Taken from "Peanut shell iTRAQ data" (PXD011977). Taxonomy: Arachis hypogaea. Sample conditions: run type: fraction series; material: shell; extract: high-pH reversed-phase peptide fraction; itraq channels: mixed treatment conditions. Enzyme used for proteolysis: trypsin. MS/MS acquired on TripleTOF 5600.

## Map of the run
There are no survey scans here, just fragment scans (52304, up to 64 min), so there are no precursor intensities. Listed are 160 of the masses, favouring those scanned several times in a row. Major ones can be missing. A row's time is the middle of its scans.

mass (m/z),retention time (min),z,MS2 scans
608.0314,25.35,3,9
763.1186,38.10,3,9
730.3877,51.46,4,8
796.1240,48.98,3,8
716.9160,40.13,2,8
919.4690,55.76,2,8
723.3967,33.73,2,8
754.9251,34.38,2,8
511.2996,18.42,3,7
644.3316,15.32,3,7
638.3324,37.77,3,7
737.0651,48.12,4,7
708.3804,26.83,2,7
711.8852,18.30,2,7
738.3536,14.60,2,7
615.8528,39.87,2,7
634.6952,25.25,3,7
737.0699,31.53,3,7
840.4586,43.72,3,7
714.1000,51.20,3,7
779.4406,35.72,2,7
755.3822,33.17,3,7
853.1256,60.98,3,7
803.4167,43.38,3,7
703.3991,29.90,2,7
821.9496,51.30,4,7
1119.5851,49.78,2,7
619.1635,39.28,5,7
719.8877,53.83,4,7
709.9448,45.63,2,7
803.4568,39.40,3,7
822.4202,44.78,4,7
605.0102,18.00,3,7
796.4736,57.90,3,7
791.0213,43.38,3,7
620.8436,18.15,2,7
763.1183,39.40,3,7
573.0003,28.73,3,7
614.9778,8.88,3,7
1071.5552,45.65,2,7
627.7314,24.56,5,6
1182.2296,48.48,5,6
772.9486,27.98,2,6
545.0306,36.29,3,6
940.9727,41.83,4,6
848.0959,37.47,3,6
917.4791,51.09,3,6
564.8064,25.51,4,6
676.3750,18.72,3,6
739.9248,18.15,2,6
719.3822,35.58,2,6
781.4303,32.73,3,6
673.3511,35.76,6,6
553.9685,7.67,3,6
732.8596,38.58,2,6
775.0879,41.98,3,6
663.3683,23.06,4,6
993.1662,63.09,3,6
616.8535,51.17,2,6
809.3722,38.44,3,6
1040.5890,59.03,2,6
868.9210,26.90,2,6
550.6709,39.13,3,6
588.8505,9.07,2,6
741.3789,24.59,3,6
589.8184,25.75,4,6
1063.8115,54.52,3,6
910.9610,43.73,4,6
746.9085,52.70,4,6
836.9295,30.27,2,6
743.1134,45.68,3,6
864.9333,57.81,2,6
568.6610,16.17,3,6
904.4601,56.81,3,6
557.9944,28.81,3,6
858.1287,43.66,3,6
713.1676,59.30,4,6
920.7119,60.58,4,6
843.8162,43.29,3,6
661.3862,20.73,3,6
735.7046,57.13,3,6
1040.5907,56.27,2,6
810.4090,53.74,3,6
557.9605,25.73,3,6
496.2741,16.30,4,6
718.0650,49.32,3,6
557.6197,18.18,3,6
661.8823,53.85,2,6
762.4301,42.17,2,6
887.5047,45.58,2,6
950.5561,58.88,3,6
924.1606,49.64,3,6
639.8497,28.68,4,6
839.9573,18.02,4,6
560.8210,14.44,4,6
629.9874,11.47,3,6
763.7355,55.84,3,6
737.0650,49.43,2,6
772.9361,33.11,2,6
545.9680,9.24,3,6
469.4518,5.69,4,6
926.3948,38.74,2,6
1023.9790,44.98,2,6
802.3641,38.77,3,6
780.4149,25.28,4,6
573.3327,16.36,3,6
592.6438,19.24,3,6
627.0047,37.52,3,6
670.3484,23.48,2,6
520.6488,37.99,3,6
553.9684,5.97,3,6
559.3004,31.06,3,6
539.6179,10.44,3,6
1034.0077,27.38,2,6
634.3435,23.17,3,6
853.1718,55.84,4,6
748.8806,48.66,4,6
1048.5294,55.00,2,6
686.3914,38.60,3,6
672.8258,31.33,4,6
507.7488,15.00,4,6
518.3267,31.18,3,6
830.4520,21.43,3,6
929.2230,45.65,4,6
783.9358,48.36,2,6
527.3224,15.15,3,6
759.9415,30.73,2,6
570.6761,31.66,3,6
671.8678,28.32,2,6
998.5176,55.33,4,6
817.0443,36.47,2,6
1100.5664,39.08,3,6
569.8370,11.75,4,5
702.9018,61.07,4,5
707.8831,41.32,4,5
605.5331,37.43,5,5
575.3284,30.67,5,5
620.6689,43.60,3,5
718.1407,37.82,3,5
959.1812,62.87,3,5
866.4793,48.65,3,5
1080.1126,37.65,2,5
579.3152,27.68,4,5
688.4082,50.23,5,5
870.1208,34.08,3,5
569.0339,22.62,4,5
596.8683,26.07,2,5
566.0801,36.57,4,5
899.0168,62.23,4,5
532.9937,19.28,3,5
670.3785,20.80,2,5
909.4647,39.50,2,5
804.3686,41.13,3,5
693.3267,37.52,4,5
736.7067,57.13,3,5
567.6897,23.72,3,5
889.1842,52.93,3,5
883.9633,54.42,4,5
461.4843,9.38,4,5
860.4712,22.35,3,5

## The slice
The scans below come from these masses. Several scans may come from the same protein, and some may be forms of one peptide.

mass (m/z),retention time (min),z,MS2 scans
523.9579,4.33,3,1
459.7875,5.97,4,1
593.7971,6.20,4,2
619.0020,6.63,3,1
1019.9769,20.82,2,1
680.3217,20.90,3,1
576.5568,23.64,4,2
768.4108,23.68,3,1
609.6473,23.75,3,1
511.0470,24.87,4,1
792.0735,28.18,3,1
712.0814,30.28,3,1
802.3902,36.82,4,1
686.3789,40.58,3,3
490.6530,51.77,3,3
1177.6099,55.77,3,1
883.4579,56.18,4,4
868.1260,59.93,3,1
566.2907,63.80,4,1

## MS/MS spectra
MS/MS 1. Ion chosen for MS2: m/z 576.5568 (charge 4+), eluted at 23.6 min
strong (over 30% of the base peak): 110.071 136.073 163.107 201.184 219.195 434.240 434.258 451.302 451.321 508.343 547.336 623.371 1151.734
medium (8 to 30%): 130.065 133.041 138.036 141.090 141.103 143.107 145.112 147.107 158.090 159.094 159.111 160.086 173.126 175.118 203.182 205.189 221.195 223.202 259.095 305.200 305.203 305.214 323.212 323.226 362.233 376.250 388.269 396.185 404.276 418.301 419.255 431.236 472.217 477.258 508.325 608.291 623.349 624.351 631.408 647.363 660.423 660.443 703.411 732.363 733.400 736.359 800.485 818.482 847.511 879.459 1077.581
Fragment annotation: 451.321 -> y1, 508.343 -> y2, 623.371 -> y3, 434.258 -> b1, 547.336 -> b2, 660.423 -> b3, 818.482 -> b5, 1077.581 -> b7, 800.485 -> b5-18, 305.214 -> intact tag
Candidate sequences:
1. [iTRAQ8plex]-EILGTC[Carbamidomethyl]VSVGC[Carbamidomethyl]TVDGK[iTRAQ8plex] (confident, 99%)
Source protein: 60S ribosomal protein L12 (Ahy_A03g016877, A0A445E4L8)

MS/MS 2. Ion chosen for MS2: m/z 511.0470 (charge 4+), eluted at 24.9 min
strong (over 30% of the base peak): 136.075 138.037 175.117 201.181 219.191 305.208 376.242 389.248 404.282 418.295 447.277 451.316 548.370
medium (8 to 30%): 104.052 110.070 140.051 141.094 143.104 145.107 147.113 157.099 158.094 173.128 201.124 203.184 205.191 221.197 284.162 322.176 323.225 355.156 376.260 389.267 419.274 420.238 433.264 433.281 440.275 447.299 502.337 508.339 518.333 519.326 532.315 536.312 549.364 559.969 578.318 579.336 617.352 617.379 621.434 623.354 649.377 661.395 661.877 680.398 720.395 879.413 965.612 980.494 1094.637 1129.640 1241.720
Fragment annotation: 175.117 -> y1, 536.312 -> y4, 623.354 -> y5, 720.395 -> y6, 418.295 -> b1, 661.395 -> b6^2, 158.094 -> y1-17, 305.208 -> intact tag
Candidate sequences:
1. [iTRAQ8plex]-IK[iTRAQ8plex]NEIDPSLTFR (fairly confident, 90%)
Source protein: Succinate dehydrogenase [ubiquinone] iron-sulfur subunit, mitochondrial (Ahy_B06g084911, A0A444YT04)

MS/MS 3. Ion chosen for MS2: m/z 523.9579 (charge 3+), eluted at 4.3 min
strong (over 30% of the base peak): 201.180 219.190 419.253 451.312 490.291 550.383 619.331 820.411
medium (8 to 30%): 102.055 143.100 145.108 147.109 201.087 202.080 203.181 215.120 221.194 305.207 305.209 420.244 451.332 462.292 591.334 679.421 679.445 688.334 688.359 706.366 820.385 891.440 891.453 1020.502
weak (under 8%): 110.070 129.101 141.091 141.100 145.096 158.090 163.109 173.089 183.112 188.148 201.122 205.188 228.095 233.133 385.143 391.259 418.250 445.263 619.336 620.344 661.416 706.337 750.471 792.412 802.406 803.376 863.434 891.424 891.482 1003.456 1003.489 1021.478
Fragment annotation: 451.312 -> y1, 550.383 -> y2, 679.421 -> y3, 750.471 -> y4, 419.253 -> b1, 490.291 -> b2, 619.336 -> b3, 706.366 -> b4, 820.411 -> b5, 891.453 -> b6, 1020.502 -> b7, 661.416 -> y3-18, 688.359 -> b4-18, 802.406 -> b5-18, 803.376 -> b5-17, 1003.456 -> b7-17, 391.259 -> a1, 462.292 -> a2, 591.334 -> a3, 792.412 -> a5, 201.087 -> internal AE, 202.080 -> internal SN, 102.055 -> E immonium
Candidate sequences:
1. [iTRAQ8plex]-NAESNAEVK[iTRAQ8plex] (confident, 99%)
Source protein: 60S ribosomal protein L17 (Ahy_B03g066583, A0A445A4B5)

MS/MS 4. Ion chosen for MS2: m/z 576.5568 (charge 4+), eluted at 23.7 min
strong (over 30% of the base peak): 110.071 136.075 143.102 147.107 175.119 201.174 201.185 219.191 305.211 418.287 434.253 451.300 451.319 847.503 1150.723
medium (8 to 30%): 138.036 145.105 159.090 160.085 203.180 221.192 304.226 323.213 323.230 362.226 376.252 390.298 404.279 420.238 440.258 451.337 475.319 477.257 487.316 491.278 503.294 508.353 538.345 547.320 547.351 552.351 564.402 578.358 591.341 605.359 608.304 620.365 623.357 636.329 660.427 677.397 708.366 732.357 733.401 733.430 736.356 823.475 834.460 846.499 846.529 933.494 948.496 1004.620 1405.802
Same precursor as scan 1 and at about the same time. Recurring here: that scan's b1, b3, y1 and y3.
Fragment annotation: 451.319 -> y1, 623.357 -> y3, 823.475 -> y5, 434.253 -> b1, 660.427 -> b3, 605.359 -> y3-18, 305.211 -> intact tag
Candidate sequences:
1. [iTRAQ8plex]-EILGTC[Carbamidomethyl]VSVGC[Carbamidomethyl]TVDGK[iTRAQ8plex] (fairly confident, 90%)
Source protein: 60S ribosomal protein L12 (Ahy_A03g016877, A0A445E4L8)

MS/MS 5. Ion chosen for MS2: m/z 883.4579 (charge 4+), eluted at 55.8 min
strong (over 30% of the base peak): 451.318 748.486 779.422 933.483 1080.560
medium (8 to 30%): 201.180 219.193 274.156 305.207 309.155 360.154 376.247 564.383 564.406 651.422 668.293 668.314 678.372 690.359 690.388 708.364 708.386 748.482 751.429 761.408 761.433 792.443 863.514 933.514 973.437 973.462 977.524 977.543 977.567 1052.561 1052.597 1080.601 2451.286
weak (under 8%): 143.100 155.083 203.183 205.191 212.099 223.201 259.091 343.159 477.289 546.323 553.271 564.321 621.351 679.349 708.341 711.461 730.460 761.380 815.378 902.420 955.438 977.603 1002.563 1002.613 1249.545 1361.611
Fragment annotation: 451.318 -> y1, 564.406 -> y2, 651.422 -> y3, 748.486 -> y4, 863.514 -> y5, 977.567 -> y6, 2451.286 -> y20, 376.247 -> b1, 477.289 -> b2, 564.321 -> b3, 621.351 -> b4, 708.386 -> b5, 779.422 -> b6, 933.483 -> b8, 1080.560 -> b9, 546.323 -> b3-18, 690.359 -> b5-18, 761.408 -> b6-18, 751.429 -> a6, 1052.561 -> a9, 155.083 -> internal PG, 309.155 -> internal PPN, 343.159 -> internal LND, 360.154 -> internal PFD
Candidate sequences:
1. [iTRAQ8plex]-ATSGSAPGFPPNPFDFSAMSGLLNDPSIK[iTRAQ8plex] (confident, 99%)
Source protein: Ankyrin repeat domain-containing protein 2B (DS421_19g635340, A0A6B9V2M1)

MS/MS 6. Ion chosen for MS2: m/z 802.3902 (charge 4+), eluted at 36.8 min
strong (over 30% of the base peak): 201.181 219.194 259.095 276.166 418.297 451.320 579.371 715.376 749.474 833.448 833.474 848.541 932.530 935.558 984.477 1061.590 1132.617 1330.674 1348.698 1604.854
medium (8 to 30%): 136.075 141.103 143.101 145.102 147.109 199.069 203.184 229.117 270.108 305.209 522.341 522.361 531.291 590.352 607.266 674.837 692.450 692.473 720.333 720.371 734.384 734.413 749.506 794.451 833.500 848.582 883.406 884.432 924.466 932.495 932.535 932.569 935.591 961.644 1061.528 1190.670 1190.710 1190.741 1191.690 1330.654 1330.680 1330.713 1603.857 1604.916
Fragment annotation: 276.166 -> y2, 607.266 -> y5, 883.406 -> y7, 984.477 -> y8, 418.297 -> b1, 924.466 -> b15^2, 136.075 -> Y immonium
Candidate sequences:
1. [iTRAQ8plex]-IPDSFRPPSN[Deamidated]TGSGEFEVTYLDTDTR (tentative, 40%)
2. [iTRAQ8plex]-IPDSFRPPSNTGSGEFEVTYLDTDTR picked at isotope +1 (doubtful, 10%)
Source protein: Plastid lipid-associated protein/fibrillin conserved domain-containing protein (Ahy_A09g043358, A0A445BI89), if the peptide is right

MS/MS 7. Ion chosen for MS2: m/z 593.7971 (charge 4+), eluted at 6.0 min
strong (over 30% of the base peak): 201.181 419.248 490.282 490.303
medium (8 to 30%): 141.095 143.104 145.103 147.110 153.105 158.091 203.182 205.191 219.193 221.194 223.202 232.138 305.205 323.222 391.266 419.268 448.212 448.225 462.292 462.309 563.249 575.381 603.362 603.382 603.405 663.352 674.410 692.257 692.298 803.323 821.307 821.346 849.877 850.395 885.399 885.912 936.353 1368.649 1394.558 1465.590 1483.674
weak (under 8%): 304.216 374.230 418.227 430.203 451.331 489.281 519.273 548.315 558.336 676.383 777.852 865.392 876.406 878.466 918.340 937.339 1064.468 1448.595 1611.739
Fragment annotation: 232.138 -> y2, 448.212 -> y4, 563.249 -> y5, 692.298 -> y6, 821.307 -> y7, 936.353 -> y8, 1368.649 -> y9, 1483.674 -> y10, 777.852 -> y11^2, 1611.739 -> y12, 849.877 -> y13^2, 885.399 -> y14^2, 419.248 -> b1, 490.282 -> b2, 603.382 -> b3, 674.410 -> b4, 158.091 -> y1-17, 430.203 -> y4-18, 803.323 -> y7-18, 918.340 -> y8-18, 876.406 -> y14-18^2, 391.266 -> a1, 462.292 -> a2, 575.381 -> a3
Candidate sequences:
1. [iTRAQ8plex]-NALASGADK[iTRAQ8plex]DEEDSEGR (confident, 99%)
Source protein: Ankyrin repeat domain-containing protein 2B (DS421_19g635340, A0A6B9V2M1)

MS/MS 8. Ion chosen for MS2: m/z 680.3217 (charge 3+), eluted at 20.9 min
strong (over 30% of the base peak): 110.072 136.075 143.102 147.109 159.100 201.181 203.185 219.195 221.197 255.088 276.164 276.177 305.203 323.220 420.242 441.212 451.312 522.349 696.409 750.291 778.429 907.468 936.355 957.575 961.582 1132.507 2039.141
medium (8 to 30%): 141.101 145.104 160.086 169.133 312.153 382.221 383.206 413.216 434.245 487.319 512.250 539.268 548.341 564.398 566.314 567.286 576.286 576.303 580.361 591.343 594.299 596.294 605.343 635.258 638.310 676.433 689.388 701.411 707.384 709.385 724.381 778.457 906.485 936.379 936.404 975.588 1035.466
Fragment annotation: 276.164 -> y2, 635.258 -> y5, 750.291 -> y6, 936.379 -> y7, 1132.507 -> y9, 420.242 -> b1, 594.299 -> b3, 707.384 -> b4, 778.429 -> b5, 907.468 -> b6, 576.286 -> b3-18, 689.388 -> b4-18, 566.314 -> a3, 383.206 -> internal PVW, 512.250 -> internal EPVW
Candidate sequences:
1. [iTRAQ8plex]-DSSIAEPVWDDEDTR (confident, 99%)
Source protein: MIF4G domain-containing protein (Ahy_B03g065096, A0A445A0R5)

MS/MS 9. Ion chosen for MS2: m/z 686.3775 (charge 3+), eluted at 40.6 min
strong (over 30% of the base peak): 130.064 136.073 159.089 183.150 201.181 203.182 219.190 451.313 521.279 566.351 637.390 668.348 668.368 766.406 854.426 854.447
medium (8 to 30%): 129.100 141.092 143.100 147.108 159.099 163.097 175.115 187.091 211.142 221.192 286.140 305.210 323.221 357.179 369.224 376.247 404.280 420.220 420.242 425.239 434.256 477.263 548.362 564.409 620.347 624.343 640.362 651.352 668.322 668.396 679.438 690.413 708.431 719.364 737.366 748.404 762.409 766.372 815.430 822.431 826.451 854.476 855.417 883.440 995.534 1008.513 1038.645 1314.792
Fragment annotation: 451.313 -> y1, 566.351 -> y2, 637.390 -> y3, 708.431 -> y4, 420.242 -> b1, 521.279 -> b2, 668.348 -> b3, 854.426 -> b4, 620.347 -> y3-17, 690.413 -> y4-18, 640.362 -> a3, 286.140 -> internal VN[Deamidated]A, 357.179 -> internal VN[Deamidated]AA, 425.239 -> internal PIVN[Deamidated], 305.210 -> intact tag
Candidate sequences:
1. [iTRAQ8plex]-DTFWPIVN[Deamidated]AAADK[iTRAQ8plex] (tentative, 45%)
2. [iTRAQ8plex]-DTFWPIVNAAADK[iTRAQ8plex] picked at isotope +1 (doubtful, 35%)
Source protein: Thioredoxin domain-containing protein (Ahy_A04g018021, A0A445DCK7), if the peptide is right

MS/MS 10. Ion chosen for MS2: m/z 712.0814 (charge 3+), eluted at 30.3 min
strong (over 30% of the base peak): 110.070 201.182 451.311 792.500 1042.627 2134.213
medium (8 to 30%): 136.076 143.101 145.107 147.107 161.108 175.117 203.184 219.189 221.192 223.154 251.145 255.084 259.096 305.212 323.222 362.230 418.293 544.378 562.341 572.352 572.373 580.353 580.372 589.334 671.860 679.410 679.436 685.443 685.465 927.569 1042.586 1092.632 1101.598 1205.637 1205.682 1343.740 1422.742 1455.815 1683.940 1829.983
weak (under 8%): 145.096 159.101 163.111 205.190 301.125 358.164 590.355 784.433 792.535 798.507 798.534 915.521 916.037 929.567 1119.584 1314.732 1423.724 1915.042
Fragment annotation: 451.311 -> y1, 580.353 -> y2, 679.436 -> y3, 792.500 -> y4, 929.567 -> y5, 1092.632 -> y6, 362.230 -> b1, 572.373 -> b3, 685.465 -> b4, 798.534 -> b5, 927.569 -> b6, 1042.627 -> b7, 1205.682 -> b8, 671.860 -> b9^2, 1455.815 -> b10, 1683.940 -> b12, 562.341 -> y2-18, 544.378 -> a3, 110.070 -> H immonium, 136.076 -> Y immonium, 305.212 -> intact tag
Candidate sequences:
1. [iTRAQ8plex]-GPILLEDYHLVEK[iTRAQ8plex] (confident, 99%)
Source protein: Catalase (Ahy_A07g034852, A0A445CCX1)

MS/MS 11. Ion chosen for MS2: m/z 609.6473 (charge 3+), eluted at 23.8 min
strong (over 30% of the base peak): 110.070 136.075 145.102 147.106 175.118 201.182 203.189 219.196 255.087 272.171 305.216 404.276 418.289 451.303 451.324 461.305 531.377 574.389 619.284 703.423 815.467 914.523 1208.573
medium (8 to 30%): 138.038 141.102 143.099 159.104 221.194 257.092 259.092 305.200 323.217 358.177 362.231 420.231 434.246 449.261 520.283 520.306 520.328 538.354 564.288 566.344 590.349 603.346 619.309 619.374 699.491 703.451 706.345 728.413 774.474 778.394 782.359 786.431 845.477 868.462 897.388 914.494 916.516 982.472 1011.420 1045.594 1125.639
Fragment annotation: 175.118 -> y1, 619.309 -> y5, 782.359 -> y6, 897.388 -> y7, 1011.420 -> y8, 404.276 -> b1, 461.305 -> b2, 574.389 -> b3, 703.423 -> b4, 1045.594 -> b7, 136.075 -> Y immonium
Candidate sequences:
1. [iTRAQ8plex]-VGLELNDYGMQQR (confident, 99%)
Source protein: MIF4G domain-containing protein (Ahy_B03g065096, A0A445A0R5)

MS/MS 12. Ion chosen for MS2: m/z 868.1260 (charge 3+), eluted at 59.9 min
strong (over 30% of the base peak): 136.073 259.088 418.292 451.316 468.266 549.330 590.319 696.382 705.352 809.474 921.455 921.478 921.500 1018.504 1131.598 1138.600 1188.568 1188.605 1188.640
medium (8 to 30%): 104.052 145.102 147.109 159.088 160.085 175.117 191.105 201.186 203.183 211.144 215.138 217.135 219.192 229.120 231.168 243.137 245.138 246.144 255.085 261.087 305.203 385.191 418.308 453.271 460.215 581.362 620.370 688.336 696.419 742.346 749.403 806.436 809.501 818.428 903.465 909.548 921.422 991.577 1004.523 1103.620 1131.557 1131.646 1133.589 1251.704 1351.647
Fragment annotation: 175.117 -> y1, 590.319 -> y6, 705.352 -> y7, 818.428 -> y8, 1004.523 -> y9, 1188.605 -> y11, 1351.647 -> y12, 468.266 -> b1, 581.362 -> b2, 696.382 -> b3, 809.474 -> b4, 1138.600 -> b7, 1251.704 -> b8, 688.336 -> y7-17, 991.577 -> b6-18, 136.073 -> Y immonium, 159.088 -> W immonium
Candidate sequences:
1. [iTRAQ8plex]-YIDIVTELYPSWLDGASLSR (confident, 99%)
Source protein: ACB domain-containing protein (Ahy_A06g030173, A0A445CVF4)

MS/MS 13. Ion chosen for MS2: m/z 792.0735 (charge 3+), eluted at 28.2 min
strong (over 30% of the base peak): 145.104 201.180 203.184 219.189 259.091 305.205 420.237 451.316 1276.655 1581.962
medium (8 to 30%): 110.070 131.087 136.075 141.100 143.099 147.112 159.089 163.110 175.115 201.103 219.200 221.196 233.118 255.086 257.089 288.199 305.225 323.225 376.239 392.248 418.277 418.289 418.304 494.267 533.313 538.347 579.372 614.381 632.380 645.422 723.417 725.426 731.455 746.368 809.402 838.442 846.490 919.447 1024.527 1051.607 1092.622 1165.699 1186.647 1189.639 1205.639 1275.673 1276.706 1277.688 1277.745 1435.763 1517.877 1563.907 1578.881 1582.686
Fragment annotation: 451.316 -> y1, 614.381 -> y2, 420.237 -> b1, 533.313 -> b2, 632.380 -> b3, 731.455 -> b4, 846.490 -> b5, 725.426 -> y3-17, 392.248 -> a1, 136.075 -> Y immonium
Candidate sequences:
1. [iTRAQ8plex]-DLVVDM[Oxidation]TNFYNQYK[iTRAQ8plex] (confident, 99%)
Source protein: Succinate dehydrogenase [ubiquinone] iron-sulfur subunit, mitochondrial (Ahy_B06g084911, A0A444YT04)

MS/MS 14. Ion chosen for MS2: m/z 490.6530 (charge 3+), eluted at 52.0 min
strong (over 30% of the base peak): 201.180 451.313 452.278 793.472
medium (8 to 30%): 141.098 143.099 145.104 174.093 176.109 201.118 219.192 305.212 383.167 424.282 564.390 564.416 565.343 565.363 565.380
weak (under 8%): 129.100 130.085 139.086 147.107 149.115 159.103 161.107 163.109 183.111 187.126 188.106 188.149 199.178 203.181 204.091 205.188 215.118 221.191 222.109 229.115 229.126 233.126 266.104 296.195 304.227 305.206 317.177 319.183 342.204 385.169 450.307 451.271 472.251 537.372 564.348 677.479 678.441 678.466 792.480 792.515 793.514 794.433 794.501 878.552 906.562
Fragment annotation: 451.313 -> y1, 564.390 -> y2, 677.479 -> y3, 792.515 -> y4, 452.278 -> b1, 565.363 -> b2, 678.441 -> b3, 793.472 -> b4, 906.562 -> b5, 424.282 -> a1, 537.372 -> a2, 229.115 -> internal LD, 305.212 -> intact tag
Candidate sequences:
1. [iTRAQ8plex]-FILDLLK[iTRAQ8plex] (confident, 98%)
Source protein: 60S ribosomal protein L17 (Ahy_B03g066583, A0A445A4B5)

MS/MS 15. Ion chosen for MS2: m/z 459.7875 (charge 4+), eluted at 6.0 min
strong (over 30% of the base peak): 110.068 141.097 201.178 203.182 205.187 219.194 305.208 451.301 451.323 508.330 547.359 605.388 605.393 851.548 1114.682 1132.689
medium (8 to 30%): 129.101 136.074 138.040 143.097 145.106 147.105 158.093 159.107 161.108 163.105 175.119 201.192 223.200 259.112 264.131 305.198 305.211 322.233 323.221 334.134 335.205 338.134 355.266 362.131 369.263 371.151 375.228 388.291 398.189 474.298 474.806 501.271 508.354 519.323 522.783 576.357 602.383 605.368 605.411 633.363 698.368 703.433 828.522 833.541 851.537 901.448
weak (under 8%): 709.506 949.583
Fragment annotation: 451.323 -> y1, 508.330 -> y2, 605.393 -> y3, 369.263 -> b1^2, 851.548 -> b2, 474.806 -> b3^2, 1132.689 -> b5, 833.541 -> b2-18, 1114.682 -> b5-18, 709.506 -> a1, 305.211 -> intact tag
Candidate sequences:
1. [iTRAQ8plex]-K[iTRAQ8plex]NPPSVPGK[iTRAQ8plex] (fairly confident, 90%)
Source protein: Succinate dehydrogenase [ubiquinone] iron-sulfur subunit, mitochondrial (Ahy_B06g084911, A0A444YT04)

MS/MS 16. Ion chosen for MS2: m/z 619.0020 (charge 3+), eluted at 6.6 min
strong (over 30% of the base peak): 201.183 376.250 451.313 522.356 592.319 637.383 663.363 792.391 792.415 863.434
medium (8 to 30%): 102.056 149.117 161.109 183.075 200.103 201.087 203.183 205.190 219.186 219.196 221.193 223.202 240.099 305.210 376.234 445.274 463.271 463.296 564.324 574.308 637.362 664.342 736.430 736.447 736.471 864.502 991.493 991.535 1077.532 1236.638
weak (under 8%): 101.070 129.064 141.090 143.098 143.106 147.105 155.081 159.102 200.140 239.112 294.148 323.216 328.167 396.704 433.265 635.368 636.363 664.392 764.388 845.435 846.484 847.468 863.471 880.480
Fragment annotation: 451.313 -> y1, 522.356 -> y2, 637.383 -> y3, 736.447 -> y4, 864.502 -> y5, 376.250 -> b1, 592.319 -> b3, 663.363 -> b4, 792.415 -> b5, 863.434 -> b6, 991.493 -> b7, 846.484 -> y5-18, 847.468 -> y5-17, 445.274 -> b2-18, 574.308 -> b3-18, 845.435 -> b6-18, 564.324 -> a3, 635.368 -> a4, 183.075 -> internal EA-18, 200.103 -> internal AQ, 201.087 -> internal EA, 101.070 -> Q immonium, 102.056 -> E immonium, 305.210 -> intact tag
Candidate sequences:
1. [iTRAQ8plex]-ASEAEAQQVDAK[iTRAQ8plex] (confident, 99%)
Source protein: Succinate dehydrogenase [ubiquinone] iron-sulfur subunit, mitochondrial (Ahy_B06g084911, A0A444YT04)

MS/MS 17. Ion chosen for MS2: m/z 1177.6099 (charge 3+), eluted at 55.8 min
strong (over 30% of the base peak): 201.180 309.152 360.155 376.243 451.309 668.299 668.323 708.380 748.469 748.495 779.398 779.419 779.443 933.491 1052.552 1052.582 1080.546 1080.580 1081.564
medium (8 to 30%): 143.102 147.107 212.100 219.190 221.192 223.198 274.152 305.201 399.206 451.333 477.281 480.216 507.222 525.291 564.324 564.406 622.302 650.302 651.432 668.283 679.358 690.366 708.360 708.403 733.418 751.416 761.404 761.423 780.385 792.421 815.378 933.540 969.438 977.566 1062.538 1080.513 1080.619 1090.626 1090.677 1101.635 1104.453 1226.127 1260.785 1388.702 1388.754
Same neutral mass as scan 5, in a different charge state and at about the same time. The peaks in common include that scan's b5, b6, b8, b9, y2, y3, y4 and y6.
Fragment annotation: 564.406 -> y2, 651.432 -> y3, 748.495 -> y4, 977.566 -> y6, 1090.626 -> y7, 1226.127 -> y20^2, 376.243 -> b1, 564.324 -> b3, 708.380 -> b5, 779.419 -> b6, 933.491 -> b8, 1080.546 -> b9, 1388.702 -> b12, 690.366 -> b5-18, 761.404 -> b6-18, 1062.538 -> b9-18, 309.152 -> internal PPN, 360.155 -> internal PFD, 507.222 -> internal PFDF, 668.299 -> internal PPNPFD
Candidate sequences:
1. [iTRAQ8plex]-ATSGSAPGFPPNPFDFSAMSGLLNDPSIK[iTRAQ8plex] (fairly confident, 90%)
Source protein: Ankyrin repeat domain-containing protein 2B (DS421_19g635340, A0A6B9V2M1)

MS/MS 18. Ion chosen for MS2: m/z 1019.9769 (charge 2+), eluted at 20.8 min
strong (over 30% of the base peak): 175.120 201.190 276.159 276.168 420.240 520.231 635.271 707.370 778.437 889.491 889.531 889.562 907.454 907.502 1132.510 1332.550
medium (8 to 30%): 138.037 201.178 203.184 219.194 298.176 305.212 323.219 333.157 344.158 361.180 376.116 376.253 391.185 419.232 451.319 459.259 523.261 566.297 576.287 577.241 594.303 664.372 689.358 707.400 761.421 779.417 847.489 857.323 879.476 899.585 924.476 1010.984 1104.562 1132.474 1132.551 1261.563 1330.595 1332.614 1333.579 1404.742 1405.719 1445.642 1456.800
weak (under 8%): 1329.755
The same neutral mass as scan 8, in a different charge state and at about the same time. Shared peaks include that scan's b1, b3, b4, b5, b6, y2 and y5.
Fragment annotation: 175.120 -> y1, 276.168 -> y2, 520.231 -> y4, 635.271 -> y5, 1132.474 -> y9, 1332.550 -> y11, 1445.642 -> y12, 420.240 -> b1, 594.303 -> b3, 707.400 -> b4, 778.437 -> b5, 907.454 -> b6, 576.287 -> b3-18, 879.476 -> a6, 1010.984 -> parent-18^2, 305.212 -> intact tag
Candidate sequences:
1. [iTRAQ8plex]-DSSIAEPVWDDEDTR (confident, 99%)
Source protein: MIF4G domain-containing protein (Ahy_B03g065096, A0A445A0R5)

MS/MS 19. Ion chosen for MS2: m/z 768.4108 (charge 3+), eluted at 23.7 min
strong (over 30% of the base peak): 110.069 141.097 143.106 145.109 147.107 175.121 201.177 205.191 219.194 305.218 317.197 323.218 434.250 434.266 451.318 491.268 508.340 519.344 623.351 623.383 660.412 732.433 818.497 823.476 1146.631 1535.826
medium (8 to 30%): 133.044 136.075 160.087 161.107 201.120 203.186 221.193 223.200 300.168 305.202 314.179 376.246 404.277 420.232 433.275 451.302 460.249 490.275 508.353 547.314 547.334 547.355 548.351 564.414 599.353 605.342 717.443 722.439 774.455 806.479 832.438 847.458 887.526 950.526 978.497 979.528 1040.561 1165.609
Same neutral mass as scan 1, at another charge and at about the same time. Recurring here: that scan's b1, b2, b3, b5, y1 and y2.
Fragment annotation: 451.318 -> y1, 508.340 -> y2, 722.439 -> y4, 823.476 -> y5, 434.250 -> b1, 547.334 -> b2, 660.412 -> b3, 717.443 -> b4, 818.497 -> b5, 1146.631 -> b8-18, 519.344 -> a2, 133.044 -> C(cam) immonium
Candidate sequences:
1. [iTRAQ8plex]-EILGTC[Carbamidomethyl]VSVGC[Carbamidomethyl]TVDGK[iTRAQ8plex] (confident, 99%)
Source protein: 60S ribosomal protein L12 (Ahy_A03g016877, A0A445E4L8)

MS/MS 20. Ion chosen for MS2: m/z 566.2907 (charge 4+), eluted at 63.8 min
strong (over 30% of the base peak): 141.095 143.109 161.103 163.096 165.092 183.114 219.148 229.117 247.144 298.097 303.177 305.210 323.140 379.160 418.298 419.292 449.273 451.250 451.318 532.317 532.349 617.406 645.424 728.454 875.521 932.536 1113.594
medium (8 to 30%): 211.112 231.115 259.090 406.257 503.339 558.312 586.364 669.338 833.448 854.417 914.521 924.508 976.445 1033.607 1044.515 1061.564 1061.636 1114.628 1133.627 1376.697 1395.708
Fragment annotation: none
Candidate sequences: none found

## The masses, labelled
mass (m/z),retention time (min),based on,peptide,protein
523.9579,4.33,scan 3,[iTRAQ8plex]-NAESNAEVK[iTRAQ8plex],60S ribosomal protein L17 (A0A445A4B5)
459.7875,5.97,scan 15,[iTRAQ8plex]-K[iTRAQ8plex]NPPSVPGK[iTRAQ8plex],"Succinate dehydrogenase [ubiquinone] iron-sulfur subunit, mitochondrial (A0A444YT04)"
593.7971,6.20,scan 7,[iTRAQ8plex]-NALASGADK[iTRAQ8plex]DEEDSEGR,Ankyrin repeat domain-containing protein 2B (A0A6B9V2M1)
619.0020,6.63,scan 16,[iTRAQ8plex]-ASEAEAQQVDAK[iTRAQ8plex],"Succinate dehydrogenase [ubiquinone] iron-sulfur subunit, mitochondrial (A0A444YT04)"
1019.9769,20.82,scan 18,[iTRAQ8plex]-DSSIAEPVWDDEDTR,MIF4G domain-containing protein (A0A445A0R5)
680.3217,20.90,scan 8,[iTRAQ8plex]-DSSIAEPVWDDEDTR,MIF4G domain-containing protein (A0A445A0R5)
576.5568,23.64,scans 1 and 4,[iTRAQ8plex]-EILGTC[Carbamidomethyl]VSVGC[Carbamidomethyl]TVDGK[iTRAQ8plex],60S ribosomal protein L12 (A0A445E4L8)
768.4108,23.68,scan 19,[iTRAQ8plex]-EILGTC[Carbamidomethyl]VSVGC[Carbamidomethyl]TVDGK[iTRAQ8plex],60S ribosomal protein L12 (A0A445E4L8)
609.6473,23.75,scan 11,[iTRAQ8plex]-VGLELNDYGMQQR,MIF4G domain-containing protein (A0A445A0R5)
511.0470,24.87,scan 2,[iTRAQ8plex]-IK[iTRAQ8plex]NEIDPSLTFR,"Succinate dehydrogenase [ubiquinone] iron-sulfur subunit, mitochondrial (A0A444YT04)"
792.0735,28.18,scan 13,[iTRAQ8plex]-DLVVDM[Oxidation]TNFYNQYK[iTRAQ8plex],"Succinate dehydrogenase [ubiquinone] iron-sulfur subunit, mitochondrial (A0A444YT04)"
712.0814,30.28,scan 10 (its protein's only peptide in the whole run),[iTRAQ8plex]-GPILLEDYHLVEK[iTRAQ8plex],Catalase (A0A445CCX1) (rests on one peptide)
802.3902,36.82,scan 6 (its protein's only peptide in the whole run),[iTRAQ8plex]-IPDSFRPPSN[Deamidated]TGSGEFEVTYLDTDTR (only a guess),"Plastid lipid-associated protein/fibrillin conserved domain-containing protein (A0A445BI89), if the peptide is right (rests on one peptide)"
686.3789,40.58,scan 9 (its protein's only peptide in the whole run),[iTRAQ8plex]-DTFWPIVN[Deamidated]AAADK[iTRAQ8plex] (only a guess),"Thioredoxin domain-containing protein (A0A445DCK7), if the peptide is right (rests on one peptide)"
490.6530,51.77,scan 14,[iTRAQ8plex]-FILDLLK[iTRAQ8plex],60S ribosomal protein L17 (A0A445A4B5)
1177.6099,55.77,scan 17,[iTRAQ8plex]-ATSGSAPGFPPNPFDFSAMSGLLNDPSIK[iTRAQ8plex],Ankyrin repeat domain-containing protein 2B (A0A6B9V2M1)
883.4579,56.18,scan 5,[iTRAQ8plex]-ATSGSAPGFPPNPFDFSAMSGLLNDPSIK[iTRAQ8plex],Ankyrin repeat domain-containing protein 2B (A0A6B9V2M1)
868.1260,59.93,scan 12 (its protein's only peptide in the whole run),[iTRAQ8plex]-YIDIVTELYPSWLDGASLSR,ACB domain-containing protein (A0A445CVF4) (rests on one peptide)
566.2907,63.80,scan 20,not assigned,-

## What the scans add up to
- Scans 2, 13, 15 and 16: 4 peptides of Succinate dehydrogenase [ubiquinone] iron-sulfur subunit, mitochondrial (Ahy_B06g084911, A0A444YT04). These scans cover residues 28-39, 85-96, 142-155 and 164-172 of its 277 residues.
- Scans 3 and 14: 2 peptides of 60S ribosomal protein L17 (Ahy_B03g066583, A0A445A4B5). These scans cover residues 114-129 of its 495 residues.
- Scans 5, 7 and 17: 2 peptides of Ankyrin repeat domain-containing protein 2B (DS421_19g635340, A0A6B9V2M1). These scans cover residues 73-101 and 274-290 of its 380 residues.
- Scans 8, 11 and 18: 2 peptides of MIF4G domain-containing protein (Ahy_B03g065096, A0A445A0R5). These scans cover residues 330-344 and 741-753 of its 1182 residues.